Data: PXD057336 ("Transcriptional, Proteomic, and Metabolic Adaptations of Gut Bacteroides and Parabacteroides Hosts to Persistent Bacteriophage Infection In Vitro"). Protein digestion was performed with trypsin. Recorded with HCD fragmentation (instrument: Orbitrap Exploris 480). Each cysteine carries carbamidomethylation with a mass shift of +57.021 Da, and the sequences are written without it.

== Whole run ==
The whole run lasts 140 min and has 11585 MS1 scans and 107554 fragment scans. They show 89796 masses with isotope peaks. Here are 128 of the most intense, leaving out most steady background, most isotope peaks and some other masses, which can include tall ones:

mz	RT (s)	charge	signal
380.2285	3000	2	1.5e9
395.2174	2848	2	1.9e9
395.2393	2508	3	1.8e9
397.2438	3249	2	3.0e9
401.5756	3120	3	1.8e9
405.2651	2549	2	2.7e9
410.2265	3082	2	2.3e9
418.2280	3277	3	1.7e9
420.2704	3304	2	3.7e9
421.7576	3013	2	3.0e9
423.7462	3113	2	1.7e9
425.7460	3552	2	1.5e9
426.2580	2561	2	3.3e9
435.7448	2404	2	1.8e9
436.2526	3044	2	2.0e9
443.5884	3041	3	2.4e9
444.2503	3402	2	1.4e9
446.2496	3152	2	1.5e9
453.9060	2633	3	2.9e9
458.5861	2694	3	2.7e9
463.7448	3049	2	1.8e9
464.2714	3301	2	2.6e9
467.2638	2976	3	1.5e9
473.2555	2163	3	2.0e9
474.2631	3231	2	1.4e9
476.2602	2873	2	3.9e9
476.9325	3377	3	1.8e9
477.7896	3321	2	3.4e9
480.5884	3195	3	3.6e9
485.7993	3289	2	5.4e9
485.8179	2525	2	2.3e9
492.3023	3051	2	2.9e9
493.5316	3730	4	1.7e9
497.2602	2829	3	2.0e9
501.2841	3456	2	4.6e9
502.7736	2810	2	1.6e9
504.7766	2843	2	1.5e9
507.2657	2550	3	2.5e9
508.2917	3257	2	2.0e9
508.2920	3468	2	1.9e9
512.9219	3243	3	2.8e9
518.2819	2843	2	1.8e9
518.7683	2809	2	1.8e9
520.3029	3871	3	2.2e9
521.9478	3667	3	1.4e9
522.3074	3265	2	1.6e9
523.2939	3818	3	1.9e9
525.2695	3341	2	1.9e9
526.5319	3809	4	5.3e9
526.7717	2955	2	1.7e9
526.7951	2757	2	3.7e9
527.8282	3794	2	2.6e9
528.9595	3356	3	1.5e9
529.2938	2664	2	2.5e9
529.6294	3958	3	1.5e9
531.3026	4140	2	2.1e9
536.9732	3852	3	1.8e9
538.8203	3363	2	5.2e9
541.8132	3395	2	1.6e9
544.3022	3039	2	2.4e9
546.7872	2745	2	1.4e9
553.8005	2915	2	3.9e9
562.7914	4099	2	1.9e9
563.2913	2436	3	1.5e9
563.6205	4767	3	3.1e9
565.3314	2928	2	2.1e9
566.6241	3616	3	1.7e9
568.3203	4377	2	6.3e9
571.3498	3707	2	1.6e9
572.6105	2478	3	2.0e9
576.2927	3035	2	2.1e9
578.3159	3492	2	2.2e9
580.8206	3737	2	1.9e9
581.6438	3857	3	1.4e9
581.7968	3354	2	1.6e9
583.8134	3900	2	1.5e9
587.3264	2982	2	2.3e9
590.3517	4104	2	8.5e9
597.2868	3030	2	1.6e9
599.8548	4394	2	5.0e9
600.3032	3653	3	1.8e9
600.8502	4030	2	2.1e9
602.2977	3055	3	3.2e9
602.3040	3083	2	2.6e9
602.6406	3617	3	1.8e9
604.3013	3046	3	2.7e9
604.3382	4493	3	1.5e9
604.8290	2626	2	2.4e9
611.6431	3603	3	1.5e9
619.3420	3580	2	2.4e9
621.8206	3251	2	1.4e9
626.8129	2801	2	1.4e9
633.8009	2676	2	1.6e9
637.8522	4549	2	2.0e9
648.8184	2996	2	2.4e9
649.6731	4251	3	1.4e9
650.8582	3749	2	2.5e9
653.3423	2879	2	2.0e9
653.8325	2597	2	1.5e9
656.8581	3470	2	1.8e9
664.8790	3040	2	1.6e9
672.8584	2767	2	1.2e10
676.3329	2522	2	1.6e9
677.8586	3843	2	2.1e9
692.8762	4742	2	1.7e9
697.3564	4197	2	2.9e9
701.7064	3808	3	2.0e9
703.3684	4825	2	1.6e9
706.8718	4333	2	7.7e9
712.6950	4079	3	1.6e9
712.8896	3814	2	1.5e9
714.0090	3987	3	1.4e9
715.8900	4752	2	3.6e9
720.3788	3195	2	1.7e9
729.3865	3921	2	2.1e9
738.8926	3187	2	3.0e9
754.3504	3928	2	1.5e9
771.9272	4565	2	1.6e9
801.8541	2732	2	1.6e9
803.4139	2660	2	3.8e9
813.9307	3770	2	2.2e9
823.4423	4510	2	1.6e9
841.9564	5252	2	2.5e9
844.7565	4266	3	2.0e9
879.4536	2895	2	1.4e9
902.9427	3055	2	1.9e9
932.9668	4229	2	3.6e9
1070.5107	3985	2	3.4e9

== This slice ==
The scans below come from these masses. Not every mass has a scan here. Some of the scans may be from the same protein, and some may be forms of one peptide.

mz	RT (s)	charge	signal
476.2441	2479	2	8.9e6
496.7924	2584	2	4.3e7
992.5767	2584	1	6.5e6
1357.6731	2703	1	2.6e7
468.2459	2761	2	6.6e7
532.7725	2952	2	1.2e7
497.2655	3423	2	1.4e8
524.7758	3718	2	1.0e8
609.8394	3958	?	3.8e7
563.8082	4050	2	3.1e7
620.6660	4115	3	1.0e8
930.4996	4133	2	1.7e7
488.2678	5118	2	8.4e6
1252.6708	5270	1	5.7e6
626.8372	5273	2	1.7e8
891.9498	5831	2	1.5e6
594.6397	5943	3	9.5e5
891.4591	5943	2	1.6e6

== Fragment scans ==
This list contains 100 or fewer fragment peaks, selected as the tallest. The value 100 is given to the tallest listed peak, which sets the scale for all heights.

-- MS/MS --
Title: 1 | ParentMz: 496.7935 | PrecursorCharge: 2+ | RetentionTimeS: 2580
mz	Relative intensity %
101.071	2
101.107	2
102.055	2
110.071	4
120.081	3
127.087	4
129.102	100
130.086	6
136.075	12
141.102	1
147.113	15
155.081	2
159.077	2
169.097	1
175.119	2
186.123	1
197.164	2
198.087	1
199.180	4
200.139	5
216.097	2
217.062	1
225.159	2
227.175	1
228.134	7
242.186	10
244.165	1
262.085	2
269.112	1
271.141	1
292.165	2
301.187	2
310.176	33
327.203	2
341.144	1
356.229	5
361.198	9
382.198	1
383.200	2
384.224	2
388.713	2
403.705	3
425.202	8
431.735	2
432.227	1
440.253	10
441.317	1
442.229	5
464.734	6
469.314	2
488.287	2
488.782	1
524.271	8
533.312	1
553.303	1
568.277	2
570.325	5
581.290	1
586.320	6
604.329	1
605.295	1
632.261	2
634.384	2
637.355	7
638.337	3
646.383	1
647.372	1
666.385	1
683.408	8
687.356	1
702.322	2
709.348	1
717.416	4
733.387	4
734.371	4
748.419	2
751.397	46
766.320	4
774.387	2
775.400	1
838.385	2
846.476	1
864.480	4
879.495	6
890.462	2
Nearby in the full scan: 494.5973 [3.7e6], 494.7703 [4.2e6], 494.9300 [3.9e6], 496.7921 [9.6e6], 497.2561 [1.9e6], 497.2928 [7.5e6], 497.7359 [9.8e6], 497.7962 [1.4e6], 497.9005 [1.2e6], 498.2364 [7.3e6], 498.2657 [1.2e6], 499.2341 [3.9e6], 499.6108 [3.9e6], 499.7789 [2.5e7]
Rank 1: LKNIVDYK
Confidence: 99%
Competing matches: nothing close
Protein: Carbamoyl-phosphate synthase (Glutamine-hydrolyzing) large subunit (carB, A0AAQ0LNT8, Bacteroides intestinalis)
Fragment assignments: K immonium (101.107), y1-H2O+ (129.102), y1-NH3+ (130.086), Y immonium (136.075), y1+ (147.113), internal-NI-CO (200.139), b2-NH3+ (225.159), internal-NI (228.134), b2+ (242.186), y2-H2O+ (292.165), y2+ (310.176), internal-NIV (327.203), b3+ (356.229), y3+ (425.202), y7-NH3++ (431.735), y7++ (440.253), a4+ (441.317), internal-NIVD (442.229), b4+ (469.314), y4+ (524.271), y5+ (637.355), b6-NH3+ (666.385), b6+ (683.408), y6-H2O+ (733.387), y6-NH3+ (734.371), y6+ (751.397), b7+ (846.476), y7+ (879.495)

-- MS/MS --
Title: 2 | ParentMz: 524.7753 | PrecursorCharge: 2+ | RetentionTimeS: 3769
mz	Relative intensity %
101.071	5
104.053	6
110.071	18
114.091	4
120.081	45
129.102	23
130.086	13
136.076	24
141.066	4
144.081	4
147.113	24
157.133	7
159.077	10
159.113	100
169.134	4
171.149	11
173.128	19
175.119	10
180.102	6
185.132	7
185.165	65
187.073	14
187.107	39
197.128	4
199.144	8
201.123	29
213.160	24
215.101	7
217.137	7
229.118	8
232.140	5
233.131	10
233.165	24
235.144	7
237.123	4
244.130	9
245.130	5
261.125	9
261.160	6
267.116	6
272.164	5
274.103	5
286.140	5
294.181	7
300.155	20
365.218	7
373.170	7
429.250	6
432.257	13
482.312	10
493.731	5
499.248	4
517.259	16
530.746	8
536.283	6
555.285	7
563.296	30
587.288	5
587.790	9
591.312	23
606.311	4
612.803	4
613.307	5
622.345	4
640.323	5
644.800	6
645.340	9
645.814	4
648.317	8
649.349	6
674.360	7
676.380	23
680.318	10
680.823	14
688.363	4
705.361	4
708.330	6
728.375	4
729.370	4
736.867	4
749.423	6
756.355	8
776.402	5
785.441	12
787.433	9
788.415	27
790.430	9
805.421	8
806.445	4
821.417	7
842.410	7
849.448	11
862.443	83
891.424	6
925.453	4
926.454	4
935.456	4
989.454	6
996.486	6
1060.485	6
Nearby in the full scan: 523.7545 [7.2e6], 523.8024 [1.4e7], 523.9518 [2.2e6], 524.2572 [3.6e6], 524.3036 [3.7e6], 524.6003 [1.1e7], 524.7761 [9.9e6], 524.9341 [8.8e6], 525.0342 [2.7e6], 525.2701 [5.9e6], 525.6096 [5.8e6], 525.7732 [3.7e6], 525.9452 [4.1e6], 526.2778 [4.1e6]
Rank 1: SVGEIMSIGR
Confidence: 99%
Competing matches: nothing close
Protein: Carbamoyl-phosphate synthase (Glutamine-hydrolyzing) large subunit (carB, A0AAQ0LNT8, Bacteroides intestinalis)
Fragment assignments: M immonium (104.053), a2+ (159.113), y1+ (175.119), b2+ (187.107), y2+ (232.140), b3+ (244.130), internal-VGE (286.140), internal-GEI (300.155), b4+ (373.170), y4+ (432.257), y5+ (563.296), y6+ (676.380), y7+ (805.421), y8+ (862.443)
Probably mixed in: VLADLAM(+15.99)NHPEAFK, charge 3, m/z 524.60; its peaks: y1+ (147.113), b2+ (213.160), y2+ (294.181), y3+ (365.218), y5+ (591.312), y6+ (728.375), y7+ (842.410), y8+ (989.454), y9+ (1060.485)

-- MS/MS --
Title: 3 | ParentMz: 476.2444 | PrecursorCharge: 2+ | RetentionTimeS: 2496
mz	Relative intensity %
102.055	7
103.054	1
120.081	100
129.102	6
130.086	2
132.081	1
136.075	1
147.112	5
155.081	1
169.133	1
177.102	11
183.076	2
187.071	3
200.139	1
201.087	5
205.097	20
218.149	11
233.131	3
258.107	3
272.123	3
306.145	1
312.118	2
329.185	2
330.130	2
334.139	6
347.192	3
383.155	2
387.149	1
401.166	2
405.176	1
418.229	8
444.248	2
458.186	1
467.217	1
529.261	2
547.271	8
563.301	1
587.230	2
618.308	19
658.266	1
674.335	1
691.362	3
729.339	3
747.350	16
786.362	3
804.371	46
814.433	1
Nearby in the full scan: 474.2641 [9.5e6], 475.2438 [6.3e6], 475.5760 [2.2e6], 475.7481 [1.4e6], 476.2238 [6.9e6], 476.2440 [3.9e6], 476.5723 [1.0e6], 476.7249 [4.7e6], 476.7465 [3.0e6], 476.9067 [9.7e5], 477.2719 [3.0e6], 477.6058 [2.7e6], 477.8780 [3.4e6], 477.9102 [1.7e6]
Rank 1: M(+15.99)LQDLSTK
Confidence: 90%
Competing matches: nothing close
Protein: Carbamoyl-phosphate synthase (Glutamine-hydrolyzing) large subunit (carB, A0AAQ0LNT8, Bacteroides intestinalis)
Fragment assignments: y1-H2O+ (129.102), y1-NH3+ (130.086), y1+ (147.112), a2+ (233.131), p-CH4SO++ (444.248), y5+ (563.301), y6-NH3+ (674.335), y6+ (691.362)

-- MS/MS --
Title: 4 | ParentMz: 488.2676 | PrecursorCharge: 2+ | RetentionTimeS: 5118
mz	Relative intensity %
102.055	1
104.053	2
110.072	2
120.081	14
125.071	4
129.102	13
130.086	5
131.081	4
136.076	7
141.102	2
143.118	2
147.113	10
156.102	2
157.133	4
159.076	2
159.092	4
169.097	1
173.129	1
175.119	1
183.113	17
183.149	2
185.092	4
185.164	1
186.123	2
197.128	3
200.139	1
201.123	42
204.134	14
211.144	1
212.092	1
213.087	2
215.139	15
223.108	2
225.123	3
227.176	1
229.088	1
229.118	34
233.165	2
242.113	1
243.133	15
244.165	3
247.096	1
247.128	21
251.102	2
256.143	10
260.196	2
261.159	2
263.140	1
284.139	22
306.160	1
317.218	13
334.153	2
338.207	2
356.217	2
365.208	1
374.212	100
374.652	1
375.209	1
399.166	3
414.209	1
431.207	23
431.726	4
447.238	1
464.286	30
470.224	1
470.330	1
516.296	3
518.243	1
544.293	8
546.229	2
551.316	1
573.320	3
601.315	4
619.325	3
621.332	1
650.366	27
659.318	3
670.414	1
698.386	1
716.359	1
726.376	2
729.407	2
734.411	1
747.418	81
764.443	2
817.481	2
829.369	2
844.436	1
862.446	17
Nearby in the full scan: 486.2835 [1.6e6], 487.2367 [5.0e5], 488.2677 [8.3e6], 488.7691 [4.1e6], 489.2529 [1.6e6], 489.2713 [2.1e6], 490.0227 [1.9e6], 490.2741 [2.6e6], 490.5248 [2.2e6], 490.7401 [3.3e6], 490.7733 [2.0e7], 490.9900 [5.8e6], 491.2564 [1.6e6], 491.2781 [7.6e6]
Rank 1: IDPWFLGK
Confidence: 99%
Competing matches: nothing close
Protein: Carbamoyl-phosphate synthase (Glutamine-hydrolyzing) large subunit (carB, A0AAQ0LNT8, Bacteroides intestinalis)
Fragment assignments: F immonium (120.081), y1-H2O+ (129.102), y1-NH3+ (130.086), y1+ (147.113), W immonium (159.092), internal-DP-CO (185.092), y2-H2O+ (186.123), a2+ (201.123), y2+ (204.134), internal-DP (213.087), b2+ (229.118), internal-FL-CO (233.165), internal-PW-CO (256.143), internal-FL (261.159), internal-PW (284.139), internal-WF-CO (306.160), y3+ (317.218), internal-WF (334.153), y6++ (374.212), internal-DPW (399.166), internal-PWF (431.207), y7++ (431.726), internal-WFL (447.238), y4+ (464.286), internal-PWFL (544.293), internal-PWFLG (601.315), y5+ (650.366), b5+ (659.318), y6+ (747.418), y7-H2O+ (844.436), y7+ (862.446)

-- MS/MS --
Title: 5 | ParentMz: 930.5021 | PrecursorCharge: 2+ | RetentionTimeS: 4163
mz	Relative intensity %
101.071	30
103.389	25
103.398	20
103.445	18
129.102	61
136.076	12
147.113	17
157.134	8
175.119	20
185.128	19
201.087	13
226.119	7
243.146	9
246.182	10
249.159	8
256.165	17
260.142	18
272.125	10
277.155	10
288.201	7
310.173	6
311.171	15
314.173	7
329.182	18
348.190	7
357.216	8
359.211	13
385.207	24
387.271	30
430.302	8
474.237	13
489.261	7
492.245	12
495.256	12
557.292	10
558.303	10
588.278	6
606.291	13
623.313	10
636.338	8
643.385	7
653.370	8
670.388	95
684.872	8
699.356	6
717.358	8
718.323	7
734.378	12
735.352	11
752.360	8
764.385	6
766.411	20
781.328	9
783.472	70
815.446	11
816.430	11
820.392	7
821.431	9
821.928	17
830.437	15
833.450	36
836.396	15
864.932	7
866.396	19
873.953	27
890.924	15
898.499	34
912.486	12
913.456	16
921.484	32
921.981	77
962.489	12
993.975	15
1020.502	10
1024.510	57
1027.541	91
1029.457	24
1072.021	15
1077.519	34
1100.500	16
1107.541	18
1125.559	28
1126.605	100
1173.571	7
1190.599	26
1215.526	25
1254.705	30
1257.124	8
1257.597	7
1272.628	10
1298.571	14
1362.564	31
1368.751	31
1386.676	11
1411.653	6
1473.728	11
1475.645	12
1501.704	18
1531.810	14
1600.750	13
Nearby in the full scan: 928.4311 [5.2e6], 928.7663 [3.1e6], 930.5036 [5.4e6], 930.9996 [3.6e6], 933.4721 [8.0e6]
Rank 1: LSQYNKVEDIPADVLR
Confidence: 90%
Competing matches: nothing close
Protein: Carbamoyl-phosphate synthase (Glutamine-hydrolyzing) large subunit (carB, A0AAQ0LNT8, Bacteroides intestinalis)
Fragment assignments: Q immonium (101.071), Y immonium (136.076), y1+ (175.119), internal-NK (243.146), y2+ (288.201), b3-H2O+ (311.171), b3+ (329.182), y3+ (387.271), b4-H2O+ (474.237), b4+ (492.245), b5-H2O+ (588.278), b5+ (606.291), y6+ (670.388), y12++ (684.872), b6-NH3+ (717.358), b6+ (734.378), y13++ (766.411), y7+ (783.472), b7-H2O+ (815.446), b7-NH3+ (816.430), y14-H2O++ (821.431), y14-NH3++ (821.928), y14++ (830.437), b7+ (833.450), y15++ (873.953), y8+ (898.499), p-H2O++ (921.484), p-NH3++ (921.981), b8+ (962.489), y9+ (1027.541), b9+ (1077.519), y10+ (1126.605), b10-NH3+ (1173.571), b10+ (1190.599), y11+ (1254.705), y12+ (1368.751), b13+ (1473.728), y13+ (1531.810)
Probably mixed in: MKVDNFTPYQFNEVK, charge 2, m/z 930.45; its peaks: y1+ (147.113), y2+ (246.182), b2+ (260.142), b3+ (359.211), y5+ (636.338), b6+ (735.352), b7+ (836.396), y8+ (1024.510), y9+ (1125.559), y10+ (1272.628), y11+ (1386.676)

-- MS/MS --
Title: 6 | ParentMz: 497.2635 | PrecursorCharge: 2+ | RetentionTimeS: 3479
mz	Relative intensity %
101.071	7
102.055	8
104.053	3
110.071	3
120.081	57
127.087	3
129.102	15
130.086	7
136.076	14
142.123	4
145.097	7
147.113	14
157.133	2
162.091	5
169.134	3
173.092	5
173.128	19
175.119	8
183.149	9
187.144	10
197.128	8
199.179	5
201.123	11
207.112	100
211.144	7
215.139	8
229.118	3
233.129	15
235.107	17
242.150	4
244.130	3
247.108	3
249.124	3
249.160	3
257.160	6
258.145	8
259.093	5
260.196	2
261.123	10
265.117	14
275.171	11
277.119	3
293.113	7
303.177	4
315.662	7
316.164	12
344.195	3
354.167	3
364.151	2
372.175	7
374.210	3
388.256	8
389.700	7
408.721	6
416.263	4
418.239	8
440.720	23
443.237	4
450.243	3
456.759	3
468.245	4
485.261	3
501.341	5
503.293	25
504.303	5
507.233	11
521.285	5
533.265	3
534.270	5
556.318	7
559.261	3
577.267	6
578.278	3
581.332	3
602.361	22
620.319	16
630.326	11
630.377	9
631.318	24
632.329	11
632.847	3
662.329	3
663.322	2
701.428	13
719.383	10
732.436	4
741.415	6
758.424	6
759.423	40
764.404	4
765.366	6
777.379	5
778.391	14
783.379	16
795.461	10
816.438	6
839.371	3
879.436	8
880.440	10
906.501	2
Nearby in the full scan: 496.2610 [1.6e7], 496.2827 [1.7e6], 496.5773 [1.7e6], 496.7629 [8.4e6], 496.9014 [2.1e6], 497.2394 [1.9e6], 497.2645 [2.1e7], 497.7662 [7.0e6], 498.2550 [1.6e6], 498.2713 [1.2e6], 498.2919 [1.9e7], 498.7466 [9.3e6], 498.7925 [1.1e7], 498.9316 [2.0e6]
Rank 1: SFEEIIQK
Confidence: 99%
Competing matches: nothing close
Protein: Carbamoyl-phosphate synthase (Glutamine-hydrolyzing) large subunit (carB, A0AAQ0LNT8, Bacteroides intestinalis)
Fragment assignments: Q immonium (101.071), E immonium (102.055), F immonium (120.081), y1-H2O+ (129.102), y1-NH3+ (130.086), y1+ (147.113), a2+ (207.112), b2+ (235.107), y2-H2O+ (257.160), y2-NH3+ (258.145), y2+ (275.171), internal-EEI-H2O (354.167), b3+ (364.151), internal-EEI (372.175), y3+ (388.256), internal-EEII (485.261), y4+ (501.341), y5+ (630.377), y6-H2O+ (741.415), y6+ (759.423), y7+ (906.501)

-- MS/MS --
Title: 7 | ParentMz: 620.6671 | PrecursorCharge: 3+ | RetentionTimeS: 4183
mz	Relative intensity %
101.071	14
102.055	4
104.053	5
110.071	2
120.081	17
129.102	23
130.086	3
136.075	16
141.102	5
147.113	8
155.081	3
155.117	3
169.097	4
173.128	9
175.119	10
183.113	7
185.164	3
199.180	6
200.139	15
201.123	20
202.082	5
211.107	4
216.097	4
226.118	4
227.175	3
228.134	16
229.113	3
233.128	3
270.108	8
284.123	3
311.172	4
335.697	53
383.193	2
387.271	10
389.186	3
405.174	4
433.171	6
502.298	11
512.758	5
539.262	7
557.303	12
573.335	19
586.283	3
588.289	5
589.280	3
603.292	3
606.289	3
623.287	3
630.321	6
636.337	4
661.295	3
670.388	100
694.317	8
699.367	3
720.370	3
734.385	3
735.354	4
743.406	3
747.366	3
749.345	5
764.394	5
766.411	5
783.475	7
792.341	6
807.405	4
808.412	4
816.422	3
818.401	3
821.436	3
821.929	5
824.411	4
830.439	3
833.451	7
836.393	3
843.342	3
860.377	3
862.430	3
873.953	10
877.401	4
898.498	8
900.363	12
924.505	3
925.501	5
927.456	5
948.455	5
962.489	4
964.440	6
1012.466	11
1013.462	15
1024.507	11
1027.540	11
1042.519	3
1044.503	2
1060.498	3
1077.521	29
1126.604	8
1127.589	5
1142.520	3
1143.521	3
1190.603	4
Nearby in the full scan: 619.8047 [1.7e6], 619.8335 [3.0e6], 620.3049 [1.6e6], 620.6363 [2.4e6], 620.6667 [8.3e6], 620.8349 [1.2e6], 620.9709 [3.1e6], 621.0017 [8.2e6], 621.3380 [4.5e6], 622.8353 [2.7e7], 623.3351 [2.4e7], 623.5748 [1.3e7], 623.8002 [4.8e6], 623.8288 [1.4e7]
Same neutral mass as scan 5, in a different charge state and at about the same time. Shared peaks include that scan's y6+, y7+, y8+, y9+, y10+, y13++, y14++ and y15++.
Rank 1: LSQYNKVEDIPADVLR
Confidence: 99%
Competing matches: nothing close
Protein: Carbamoyl-phosphate synthase (Glutamine-hydrolyzing) large subunit (carB, A0AAQ0LNT8, Bacteroides intestinalis)
Fragment assignments: Q immonium (101.071), E immonium (102.055), Y immonium (136.075), internal-PA-CO (141.102), internal-PA (169.097), a2+ (173.128), y1+ (175.119), b2-H2O+ (183.113), b2+ (201.123), internal-SQ (216.097), internal-PAD (284.123), b3-H2O+ (311.172), y6++ (335.697), internal-PADV (383.193), y3+ (387.271), y4+ (502.298), b9++ (539.262), y5+ (573.335), b5+ (606.289), y6+ (670.388), b6+ (734.385), y13++ (766.411), y7+ (783.475), b7-NH3+ (816.422), y14-H2O++ (821.436), y14-NH3++ (821.929), y14++ (830.439), b7+ (833.451), y15++ (873.953), y8+ (898.498), b8+ (962.489), y9+ (1027.540), b9-NH3+ (1060.498), b9+ (1077.521), y10+ (1126.604), b10+ (1190.603)
Probably mixed in: MKVDNFTPYQFNEVK, charge 3, m/z 620.64; its peaks: y1+ (147.113), y5+ (636.337), b6+ (735.354), y6+ (764.394), b7+ (836.393), y7+ (927.456), y8+ (1024.507)

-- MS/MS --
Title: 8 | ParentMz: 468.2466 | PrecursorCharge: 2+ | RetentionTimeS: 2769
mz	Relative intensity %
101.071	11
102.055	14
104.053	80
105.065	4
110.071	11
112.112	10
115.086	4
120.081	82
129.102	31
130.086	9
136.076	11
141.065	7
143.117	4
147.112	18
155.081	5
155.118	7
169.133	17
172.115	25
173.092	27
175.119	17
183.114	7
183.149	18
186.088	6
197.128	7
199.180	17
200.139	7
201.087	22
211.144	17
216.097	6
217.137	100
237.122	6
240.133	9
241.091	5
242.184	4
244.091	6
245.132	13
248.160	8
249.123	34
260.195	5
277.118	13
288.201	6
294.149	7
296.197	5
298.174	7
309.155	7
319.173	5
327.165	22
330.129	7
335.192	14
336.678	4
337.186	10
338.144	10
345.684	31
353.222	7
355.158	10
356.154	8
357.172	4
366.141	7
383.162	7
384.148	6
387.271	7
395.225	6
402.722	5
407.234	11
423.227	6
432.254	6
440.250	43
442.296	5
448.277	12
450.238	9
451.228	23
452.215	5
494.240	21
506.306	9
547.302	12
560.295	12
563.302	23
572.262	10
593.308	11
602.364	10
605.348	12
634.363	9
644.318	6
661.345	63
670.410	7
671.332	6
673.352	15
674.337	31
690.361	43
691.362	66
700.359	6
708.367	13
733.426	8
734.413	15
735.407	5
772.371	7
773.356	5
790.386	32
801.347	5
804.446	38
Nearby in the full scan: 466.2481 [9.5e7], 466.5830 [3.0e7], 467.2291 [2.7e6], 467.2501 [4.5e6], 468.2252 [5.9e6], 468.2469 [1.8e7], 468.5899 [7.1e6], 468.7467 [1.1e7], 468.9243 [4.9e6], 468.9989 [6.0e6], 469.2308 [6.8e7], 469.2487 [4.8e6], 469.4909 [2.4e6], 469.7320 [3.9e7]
Compared with scan 3, the neutral mass is about 16.00 Da lighter. Recurring here: that scan's y1+, y5+ and y6+.
Rank 1: MLQDLSTK
Confidence: 99%
Competing matches: nothing close
Protein: Carbamoyl-phosphate synthase (Glutamine-hydrolyzing) large subunit (carB, A0AAQ0LNT8, Bacteroides intestinalis)
Fragment assignments: Q immonium (101.071), M immonium (104.053), y1-H2O+ (129.102), y1-NH3+ (130.086), y1+ (147.112), a2+ (217.137), b2+ (245.132), y2+ (248.160), y3+ (335.192), y7++ (402.722), y4+ (448.277), y5+ (563.302), y6-H2O+ (673.352), y6-NH3+ (674.337), y6+ (691.362), y7+ (804.446)
Probably mixed in: FENCVIR, charge 2, m/z 469.23; its peaks: y1+ (175.119), b2+ (277.118), y2+ (288.201), y3+ (387.271), y4+ (547.302), y5+ (661.345), y6+ (790.386)

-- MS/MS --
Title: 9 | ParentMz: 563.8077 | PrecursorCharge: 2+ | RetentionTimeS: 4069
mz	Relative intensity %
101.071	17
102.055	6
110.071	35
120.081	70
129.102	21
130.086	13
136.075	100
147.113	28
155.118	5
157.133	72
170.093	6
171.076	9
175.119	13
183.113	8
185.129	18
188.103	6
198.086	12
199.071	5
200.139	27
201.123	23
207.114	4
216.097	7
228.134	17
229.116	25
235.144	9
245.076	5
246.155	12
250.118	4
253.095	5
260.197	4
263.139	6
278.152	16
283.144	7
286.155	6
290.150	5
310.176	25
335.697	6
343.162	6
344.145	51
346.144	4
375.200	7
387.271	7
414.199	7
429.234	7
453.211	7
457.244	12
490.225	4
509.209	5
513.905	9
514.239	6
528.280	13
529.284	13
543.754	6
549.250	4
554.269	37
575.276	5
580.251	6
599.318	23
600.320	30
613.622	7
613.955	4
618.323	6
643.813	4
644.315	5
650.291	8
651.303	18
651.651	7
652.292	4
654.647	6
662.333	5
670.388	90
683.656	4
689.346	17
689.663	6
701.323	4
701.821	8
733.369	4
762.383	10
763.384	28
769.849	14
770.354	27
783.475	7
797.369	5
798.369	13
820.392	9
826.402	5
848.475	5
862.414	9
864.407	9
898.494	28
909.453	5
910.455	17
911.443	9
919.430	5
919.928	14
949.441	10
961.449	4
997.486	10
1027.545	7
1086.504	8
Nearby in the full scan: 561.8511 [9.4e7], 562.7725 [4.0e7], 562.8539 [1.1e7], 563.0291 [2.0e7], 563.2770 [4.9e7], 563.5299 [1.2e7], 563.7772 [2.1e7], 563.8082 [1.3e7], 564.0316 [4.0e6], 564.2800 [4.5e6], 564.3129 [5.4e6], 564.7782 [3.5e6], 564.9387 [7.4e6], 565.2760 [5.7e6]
Compared with scan 7, this peptide measures about 733.38 Da lighter. Recurring here: scan 7's y1+, y3+, y6+, y6++, y7+, y8+ and y9+. Shifted by that mass: that scan's b8+ to 229.116 (b2+ here), b9+ to 344.145 (b3+ here).
Rank 1: VEDIPADVLR
Confidence: 99%
Competing matches: nothing close
Protein: Carbamoyl-phosphate synthase (Glutamine-hydrolyzing) large subunit (carB, A0AAQ0LNT8, Bacteroides intestinalis)
Fragment assignments: E immonium (102.055), y1+ (175.119), a2+ (201.123), b2+ (229.116), y6++ (335.697), b3+ (344.145), y3+ (387.271), y6+ (670.388), y7+ (783.475), y8+ (898.494), y9+ (1027.545)
Probably mixed in: QSFYAAFYK, charge 2, m/z 562.77; its peaks: y1+ (147.113), b2+ (216.097), y2+ (310.176), y3+ (457.244), y4+ (528.280), y5+ (599.318), y6+ (762.383), y7+ (909.453)

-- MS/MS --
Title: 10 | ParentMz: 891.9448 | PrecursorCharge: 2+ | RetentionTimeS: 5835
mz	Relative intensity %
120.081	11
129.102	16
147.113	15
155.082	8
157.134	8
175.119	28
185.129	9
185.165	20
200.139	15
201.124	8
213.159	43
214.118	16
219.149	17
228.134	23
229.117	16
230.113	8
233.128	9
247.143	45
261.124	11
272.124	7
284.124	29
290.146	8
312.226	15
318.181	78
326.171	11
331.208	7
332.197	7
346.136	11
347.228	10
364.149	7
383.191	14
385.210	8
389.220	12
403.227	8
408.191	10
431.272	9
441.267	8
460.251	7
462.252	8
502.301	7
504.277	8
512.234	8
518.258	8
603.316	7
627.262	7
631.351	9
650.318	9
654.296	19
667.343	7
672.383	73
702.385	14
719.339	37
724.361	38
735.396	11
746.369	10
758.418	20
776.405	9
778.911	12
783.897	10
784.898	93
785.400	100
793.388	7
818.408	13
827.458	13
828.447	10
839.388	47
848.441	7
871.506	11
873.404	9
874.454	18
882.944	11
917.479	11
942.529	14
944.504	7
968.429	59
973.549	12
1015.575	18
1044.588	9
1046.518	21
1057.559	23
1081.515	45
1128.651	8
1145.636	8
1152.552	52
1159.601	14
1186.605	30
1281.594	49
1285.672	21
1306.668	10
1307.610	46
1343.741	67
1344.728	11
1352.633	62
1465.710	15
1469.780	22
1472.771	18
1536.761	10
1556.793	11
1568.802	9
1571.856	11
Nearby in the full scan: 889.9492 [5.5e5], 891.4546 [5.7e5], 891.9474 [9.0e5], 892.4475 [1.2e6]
Rank 1: VFAIAEALEN(+0.98)GYTIDR
Confidence: 99%
Competing matches: nothing close
Protein: Carbamoyl-phosphate synthase (Glutamine-hydrolyzing) large subunit (carB, A0AAQ0LNT8, Bacteroides intestinalis)
Fragment assignments: F immonium (120.081), y1+ (175.119), a2+ (219.149), b2+ (247.143), internal-AEA (272.124), y2+ (290.146), b3+ (318.181), internal-FAI (332.197), internal-AIAE (385.210), y3+ (403.227), b5+ (502.301), y4+ (504.277), b6+ (631.351), y5-NH3+ (650.318), y5+ (667.343), b7+ (702.385), y6+ (724.361), y7+ (839.388), p-H2O++ (882.944), b9+ (944.504), y8+ (968.429), y9+ (1081.515), y10+ (1152.552), y11+ (1281.594), y12+ (1352.633), y13+ (1465.710), y14+ (1536.761)

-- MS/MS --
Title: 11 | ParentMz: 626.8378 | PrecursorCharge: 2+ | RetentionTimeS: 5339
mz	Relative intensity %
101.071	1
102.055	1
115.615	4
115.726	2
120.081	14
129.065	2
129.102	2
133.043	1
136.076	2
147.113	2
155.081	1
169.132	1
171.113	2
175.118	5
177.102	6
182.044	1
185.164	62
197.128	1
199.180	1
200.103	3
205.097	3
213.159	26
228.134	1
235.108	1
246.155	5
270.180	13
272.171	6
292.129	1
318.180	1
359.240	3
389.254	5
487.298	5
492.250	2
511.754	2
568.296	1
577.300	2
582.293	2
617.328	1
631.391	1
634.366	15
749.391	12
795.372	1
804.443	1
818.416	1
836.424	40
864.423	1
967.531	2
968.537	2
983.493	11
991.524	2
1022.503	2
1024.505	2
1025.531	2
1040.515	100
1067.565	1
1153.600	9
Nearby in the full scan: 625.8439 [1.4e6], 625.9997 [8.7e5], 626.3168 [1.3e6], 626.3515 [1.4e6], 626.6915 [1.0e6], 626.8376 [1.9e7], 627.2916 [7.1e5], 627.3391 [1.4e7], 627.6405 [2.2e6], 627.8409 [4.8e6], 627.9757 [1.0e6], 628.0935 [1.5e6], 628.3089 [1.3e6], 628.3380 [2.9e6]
Rank 1: VLGFSDFQIAR
Confidence: 99%
Competing matches: nothing close
Protein: Carbamoyl-phosphate synthase (Glutamine-hydrolyzing) large subunit (carB, A0AAQ0LNT8, Bacteroides intestinalis)
Fragment assignments: Q immonium (101.071), F immonium (120.081), internal-LG (171.113), y1+ (175.118), internal-GF-CO (177.102), a2+ (185.164), internal-GF (205.097), b2+ (213.159), internal-FS (235.108), y2+ (246.155), b3+ (270.180), internal-GFS (292.129), internal-LGF (318.180), y3+ (359.240), y4+ (487.298), y8++ (492.250), y9-H2O++ (511.754), y10-H2O++ (568.296), y10++ (577.300), y5+ (634.366), y6+ (749.391), y7-H2O+ (818.416), y7+ (836.424), y8+ (983.493), y9-H2O+ (1022.503), y9+ (1040.515), y10+ (1153.600)

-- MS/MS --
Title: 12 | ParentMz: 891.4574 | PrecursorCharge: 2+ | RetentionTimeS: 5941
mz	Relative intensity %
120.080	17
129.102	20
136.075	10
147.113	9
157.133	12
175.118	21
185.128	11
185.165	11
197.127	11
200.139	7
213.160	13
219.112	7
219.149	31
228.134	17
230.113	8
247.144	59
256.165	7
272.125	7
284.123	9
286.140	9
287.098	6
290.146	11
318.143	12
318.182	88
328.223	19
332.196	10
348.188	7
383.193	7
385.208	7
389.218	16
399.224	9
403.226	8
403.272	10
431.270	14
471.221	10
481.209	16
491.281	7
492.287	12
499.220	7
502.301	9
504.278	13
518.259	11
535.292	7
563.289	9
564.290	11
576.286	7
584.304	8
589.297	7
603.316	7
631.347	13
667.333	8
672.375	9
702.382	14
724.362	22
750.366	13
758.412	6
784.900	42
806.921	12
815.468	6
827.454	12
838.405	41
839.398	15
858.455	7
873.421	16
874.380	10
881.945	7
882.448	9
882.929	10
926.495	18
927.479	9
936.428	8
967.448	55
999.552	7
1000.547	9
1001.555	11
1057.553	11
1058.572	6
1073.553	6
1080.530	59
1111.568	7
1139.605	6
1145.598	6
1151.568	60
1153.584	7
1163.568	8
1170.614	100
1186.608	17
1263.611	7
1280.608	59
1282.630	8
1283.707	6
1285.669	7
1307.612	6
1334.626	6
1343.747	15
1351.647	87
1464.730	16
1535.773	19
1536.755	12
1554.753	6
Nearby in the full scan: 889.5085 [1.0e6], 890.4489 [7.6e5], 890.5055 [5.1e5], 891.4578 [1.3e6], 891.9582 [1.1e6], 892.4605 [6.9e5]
Compared with scan 10, this peptide measures about 0.97 Da lighter. The peaks in common include scan 10's b6+, b7+, y1+, y2+, y3+, y4+, y5+ and y6+. Shifted by that mass: scan 10's y7+ to 838.405, y8+ to 967.448, y9+ to 1080.530, y10+ to 1151.568, y11+ to 1280.608.
Rank 1: VFAIAEALENGYTIDR
Confidence: 99%
Competing matches: nothing close
Protein: Carbamoyl-phosphate synthase (Glutamine-hydrolyzing) large subunit (carB, A0AAQ0LNT8, Bacteroides intestinalis)
Fragment assignments: F immonium (120.080), Y immonium (136.075), internal-AI-CO (157.133), y1+ (175.118), internal-AI (185.128), internal-FA (219.112), a2+ (219.149), b2+ (247.144), internal-AIA (256.165), internal-AEA (272.125), y2+ (290.146), b3+ (318.182), internal-FAI (332.196), internal-AIAE (385.208), y3+ (403.226), a4+ (403.272), b4+ (431.270), b5+ (502.301), y4+ (504.278), y10++ (576.286), b6+ (631.347), y5+ (667.333), b7+ (702.382), y6+ (724.362), b8+ (815.468), y7+ (838.405), p-H2O++ (882.448), b9-H2O+ (926.495), y8+ (967.448), y9+ (1080.530), y10+ (1151.568), y11+ (1280.608), y12-NH3+ (1334.626), y12+ (1351.647), y13+ (1464.730), y14+ (1535.773)

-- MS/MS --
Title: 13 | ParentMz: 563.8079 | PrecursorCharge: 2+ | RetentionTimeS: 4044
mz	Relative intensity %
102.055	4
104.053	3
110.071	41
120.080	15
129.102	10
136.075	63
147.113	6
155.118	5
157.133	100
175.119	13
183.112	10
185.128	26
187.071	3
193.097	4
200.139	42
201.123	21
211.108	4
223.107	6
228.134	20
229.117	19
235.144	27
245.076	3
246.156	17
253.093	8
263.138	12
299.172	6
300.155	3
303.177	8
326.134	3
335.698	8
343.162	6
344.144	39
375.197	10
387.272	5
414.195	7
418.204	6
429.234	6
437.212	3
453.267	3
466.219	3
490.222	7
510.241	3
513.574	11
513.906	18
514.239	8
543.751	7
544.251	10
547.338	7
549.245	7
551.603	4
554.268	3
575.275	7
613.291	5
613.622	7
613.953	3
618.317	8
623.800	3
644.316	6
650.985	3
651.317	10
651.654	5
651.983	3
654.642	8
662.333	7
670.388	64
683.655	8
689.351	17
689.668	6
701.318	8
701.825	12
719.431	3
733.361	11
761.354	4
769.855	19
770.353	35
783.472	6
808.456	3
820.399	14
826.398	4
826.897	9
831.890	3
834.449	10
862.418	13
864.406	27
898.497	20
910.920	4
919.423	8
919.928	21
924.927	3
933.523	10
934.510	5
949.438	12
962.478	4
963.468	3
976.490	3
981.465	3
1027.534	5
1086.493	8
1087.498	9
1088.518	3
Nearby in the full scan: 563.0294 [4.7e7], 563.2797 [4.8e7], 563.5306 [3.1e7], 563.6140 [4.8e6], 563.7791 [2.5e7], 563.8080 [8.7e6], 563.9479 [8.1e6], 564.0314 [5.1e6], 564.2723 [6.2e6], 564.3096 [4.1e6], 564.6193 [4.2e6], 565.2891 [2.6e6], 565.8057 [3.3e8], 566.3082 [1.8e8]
Same precursor as scan 9 and at about the same time. The peaks in common include that scan's b3+, y1+, y3+, y6+, y6++, y7+, y8+ and y9+.
Rank 1: VEDIPADVLR
Confidence: 99%
Competing matches: nothing close
Protein: Carbamoyl-phosphate synthase (Glutamine-hydrolyzing) large subunit (carB, A0AAQ0LNT8, Bacteroides intestinalis)
Fragment assignments: E immonium (102.055), y1+ (175.119), a2+ (201.123), b2-H2O+ (211.108), b2+ (229.117), b3-H2O+ (326.134), y6++ (335.698), b3+ (344.144), y3+ (387.272), y6+ (670.388), y7+ (783.472), y8+ (898.497), y9+ (1027.534)
Probably mixed in: ALNLDAIHDTVHEMAKDEAR, charge 4, m/z 563.03; its peaks: b2+ (185.128), y2+ (246.156), b3+ (299.172), y3+ (375.197), y4+ (490.222), y5+ (618.317), y7+ (820.399), y8+ (949.438), y9+ (1086.493)

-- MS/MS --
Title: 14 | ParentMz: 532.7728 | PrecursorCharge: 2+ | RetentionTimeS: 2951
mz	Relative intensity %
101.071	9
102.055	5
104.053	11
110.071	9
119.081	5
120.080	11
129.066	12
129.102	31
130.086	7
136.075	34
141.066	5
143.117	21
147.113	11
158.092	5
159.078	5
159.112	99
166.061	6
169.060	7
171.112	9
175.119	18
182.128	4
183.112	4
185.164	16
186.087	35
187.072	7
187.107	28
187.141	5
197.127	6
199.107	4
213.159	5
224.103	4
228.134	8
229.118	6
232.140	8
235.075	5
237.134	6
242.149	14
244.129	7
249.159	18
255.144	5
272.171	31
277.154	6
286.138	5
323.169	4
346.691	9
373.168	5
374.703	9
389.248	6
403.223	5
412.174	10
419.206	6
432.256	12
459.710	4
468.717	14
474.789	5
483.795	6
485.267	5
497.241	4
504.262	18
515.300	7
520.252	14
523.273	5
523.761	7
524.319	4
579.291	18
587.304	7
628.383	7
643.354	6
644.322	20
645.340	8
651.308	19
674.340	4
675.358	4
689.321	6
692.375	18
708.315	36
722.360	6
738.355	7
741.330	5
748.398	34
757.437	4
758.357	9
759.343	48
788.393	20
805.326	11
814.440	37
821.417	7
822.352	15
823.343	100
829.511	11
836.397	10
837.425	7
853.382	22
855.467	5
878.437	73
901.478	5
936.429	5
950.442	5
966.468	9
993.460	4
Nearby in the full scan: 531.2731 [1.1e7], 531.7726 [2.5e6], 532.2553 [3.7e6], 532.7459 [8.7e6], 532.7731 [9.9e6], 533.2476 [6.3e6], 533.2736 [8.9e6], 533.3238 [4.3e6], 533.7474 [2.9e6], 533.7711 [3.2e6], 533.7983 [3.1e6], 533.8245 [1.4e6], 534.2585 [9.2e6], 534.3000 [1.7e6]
Compared with scan 2, the neutral mass is about 15.99 Da heavier. Recurring here: that scan's b2+, b3+, b4+, y1+, y2+ and y4+. Shifted by that mass: scan 2's y5+ to 579.291, y6+ to 692.375, y7+ to 821.417, y8+ to 878.437.
Rank 1: SVGEIM(+15.99)SIGR
Confidence: 99%
Competing matches: nothing close
Protein: Carbamoyl-phosphate synthase (Glutamine-hydrolyzing) large subunit (carB, A0AAQ0LNT8, Bacteroides intestinalis)
Fragment assignments: E immonium (102.055), M immonium (104.053), y1-NH3+ (158.092), a2+ (159.112), y1+ (175.119), b2+ (187.107), y2+ (232.140), b3+ (244.129), internal-VGE (286.138), y6++ (346.691), b4+ (373.168), y4+ (432.256), y5+ (579.291), y6+ (692.375), y8-CH4SO+ (814.440), y7+ (821.417), y8+ (878.437)
Probably mixed in: AGLNGMTM(+15.99)PR, charge 2, m/z 532.25; its peaks: b2+ (129.066), b3+ (242.149), y2+ (272.171), y3+ (419.206), y4+ (520.252), y6+ (708.315)

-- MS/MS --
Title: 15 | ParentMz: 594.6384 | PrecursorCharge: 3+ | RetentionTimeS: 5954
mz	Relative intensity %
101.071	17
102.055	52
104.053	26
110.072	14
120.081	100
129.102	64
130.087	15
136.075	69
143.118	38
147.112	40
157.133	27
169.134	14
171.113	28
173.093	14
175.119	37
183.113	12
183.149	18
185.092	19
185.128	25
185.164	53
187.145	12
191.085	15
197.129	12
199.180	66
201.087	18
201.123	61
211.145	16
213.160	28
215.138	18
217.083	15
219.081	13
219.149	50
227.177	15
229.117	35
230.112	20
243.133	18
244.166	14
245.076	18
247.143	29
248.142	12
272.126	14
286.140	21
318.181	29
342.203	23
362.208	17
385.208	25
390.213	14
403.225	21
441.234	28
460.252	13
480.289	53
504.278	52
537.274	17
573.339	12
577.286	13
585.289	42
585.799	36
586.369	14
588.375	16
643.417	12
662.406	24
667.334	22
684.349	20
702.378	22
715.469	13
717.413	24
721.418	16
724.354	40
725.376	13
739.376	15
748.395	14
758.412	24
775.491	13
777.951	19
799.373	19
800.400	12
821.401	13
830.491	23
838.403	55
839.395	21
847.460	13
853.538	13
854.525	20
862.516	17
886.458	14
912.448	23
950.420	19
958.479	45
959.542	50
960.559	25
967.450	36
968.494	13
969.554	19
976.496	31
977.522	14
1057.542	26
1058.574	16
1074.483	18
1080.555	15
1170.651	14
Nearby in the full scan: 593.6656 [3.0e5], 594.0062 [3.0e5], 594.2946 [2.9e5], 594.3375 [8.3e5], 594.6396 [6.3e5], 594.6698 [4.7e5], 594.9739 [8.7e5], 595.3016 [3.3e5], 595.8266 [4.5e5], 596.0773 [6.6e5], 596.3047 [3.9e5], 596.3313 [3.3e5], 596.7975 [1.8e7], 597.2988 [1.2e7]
Same neutral mass as scan 12, in a different charge state and at about the same time. Recurring here: scan 12's b7+, y1+, y3+, y4+, y5+, y6+, y7+ and y8+.
Rank 1: VFAIAEALENGYTIDR
Confidence: 99%
Competing matches: nothing close
Protein: Carbamoyl-phosphate synthase (Glutamine-hydrolyzing) large subunit (carB, A0AAQ0LNT8, Bacteroides intestinalis)
Fragment assignments: E immonium (102.055), F immonium (120.081), Y immonium (136.075), y1+ (175.119), a2+ (219.149), b2+ (247.143), b3+ (318.181), internal-AIAE (385.208), y3+ (403.225), y4+ (504.278), y5+ (667.334), b7+ (702.378), y6+ (724.354), y7+ (838.403), y8-NH3+ (950.420), y8+ (967.450)

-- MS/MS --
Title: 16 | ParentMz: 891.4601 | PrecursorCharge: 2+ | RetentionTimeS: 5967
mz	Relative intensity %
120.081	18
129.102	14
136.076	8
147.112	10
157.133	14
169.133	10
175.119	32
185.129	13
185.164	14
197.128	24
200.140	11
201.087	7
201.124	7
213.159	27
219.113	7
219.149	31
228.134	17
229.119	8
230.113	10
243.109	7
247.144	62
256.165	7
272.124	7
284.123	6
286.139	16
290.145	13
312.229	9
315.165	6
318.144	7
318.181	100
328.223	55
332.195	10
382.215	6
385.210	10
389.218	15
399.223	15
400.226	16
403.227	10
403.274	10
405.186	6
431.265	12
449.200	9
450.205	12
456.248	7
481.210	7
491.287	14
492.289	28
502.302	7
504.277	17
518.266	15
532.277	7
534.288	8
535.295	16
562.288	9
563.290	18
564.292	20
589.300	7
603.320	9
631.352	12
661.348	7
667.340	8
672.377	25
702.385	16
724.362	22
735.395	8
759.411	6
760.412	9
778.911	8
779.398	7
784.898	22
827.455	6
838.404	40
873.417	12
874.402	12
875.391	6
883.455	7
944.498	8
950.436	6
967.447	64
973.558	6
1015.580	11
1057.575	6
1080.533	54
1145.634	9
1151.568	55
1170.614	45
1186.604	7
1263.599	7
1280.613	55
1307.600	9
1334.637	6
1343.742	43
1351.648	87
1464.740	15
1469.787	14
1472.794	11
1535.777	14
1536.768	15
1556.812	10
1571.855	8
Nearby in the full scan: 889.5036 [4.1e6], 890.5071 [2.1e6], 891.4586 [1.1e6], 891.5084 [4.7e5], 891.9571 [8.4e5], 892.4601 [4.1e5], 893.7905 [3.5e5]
The same precursor as scan 12 and at about the same time. Shared peaks include that scan's y7+, y8+, y9+, y10+, y11+, y12+, y13+ and y14+.
Rank 1: VFAIAEALENGYTIDR
Confidence: 99%
Competing matches: nothing close
Protein: Carbamoyl-phosphate synthase (Glutamine-hydrolyzing) large subunit (carB, A0AAQ0LNT8, Bacteroides intestinalis)
Fragment assignments: F immonium (120.081), Y immonium (136.076), internal-AI-CO (157.133), y1+ (175.119), internal-AI (185.129), internal-AE (201.087), internal-ID-CO (201.124), internal-FA (219.113), a2+ (219.149), internal-ID (229.119), b2+ (247.144), internal-AIA (256.165), internal-AEA (272.124), y2+ (290.145), b3+ (318.181), internal-FAI (332.195), internal-AIAE (385.210), y3+ (403.227), b4+ (431.265), b5+ (502.302), y4+ (504.277), y5+ (667.340), b7+ (702.385), y6+ (724.362), y7+ (838.404), y8+ (967.447), y9+ (1080.533), y10+ (1151.568), y11+ (1280.613), y12+ (1351.648), y13+ (1464.740), y14+ (1535.777), y14+ isotope (1536.768)

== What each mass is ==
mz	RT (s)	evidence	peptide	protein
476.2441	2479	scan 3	M(+15.99)LQDLSTK	carB
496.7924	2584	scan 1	LKNIVDYK	carB
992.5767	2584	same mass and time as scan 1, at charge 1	LKNIVDYK	carB
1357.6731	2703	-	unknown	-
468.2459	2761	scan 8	MLQDLSTK	carB
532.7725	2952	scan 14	SVGEIM(+15.99)SIGR	carB
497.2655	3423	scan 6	SFEEIIQK	carB
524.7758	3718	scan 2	SVGEIMSIGR	carB
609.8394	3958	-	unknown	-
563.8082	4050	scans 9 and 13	VEDIPADVLR	carB
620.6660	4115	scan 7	LSQYNKVEDIPADVLR	carB
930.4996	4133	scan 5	LSQYNKVEDIPADVLR	carB
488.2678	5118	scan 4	IDPWFLGK	carB
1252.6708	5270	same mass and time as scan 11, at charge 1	VLGFSDFQIAR	carB
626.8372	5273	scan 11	VLGFSDFQIAR	carB
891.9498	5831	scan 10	VFAIAEALEN(+0.98)GYTIDR	carB
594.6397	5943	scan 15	VFAIAEALENGYTIDR	carB
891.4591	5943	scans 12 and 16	VFAIAEALENGYTIDR	carB

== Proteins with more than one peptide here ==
- Scans 1, 2, 3, 4, 5, 6, 7, 8, 9, 10, 11, 12, 13, 14, 15 and 16: 9 peptides of Carbamoyl-phosphate synthase (Glutamine-hydrolyzing) large subunit (carB, A0AAQ0LNT8, Bacteroides intestinalis). These scans cover residues 259-266, 373-390, 424-439, 446-461, 464-479 and 483-493 of its 1072 residues.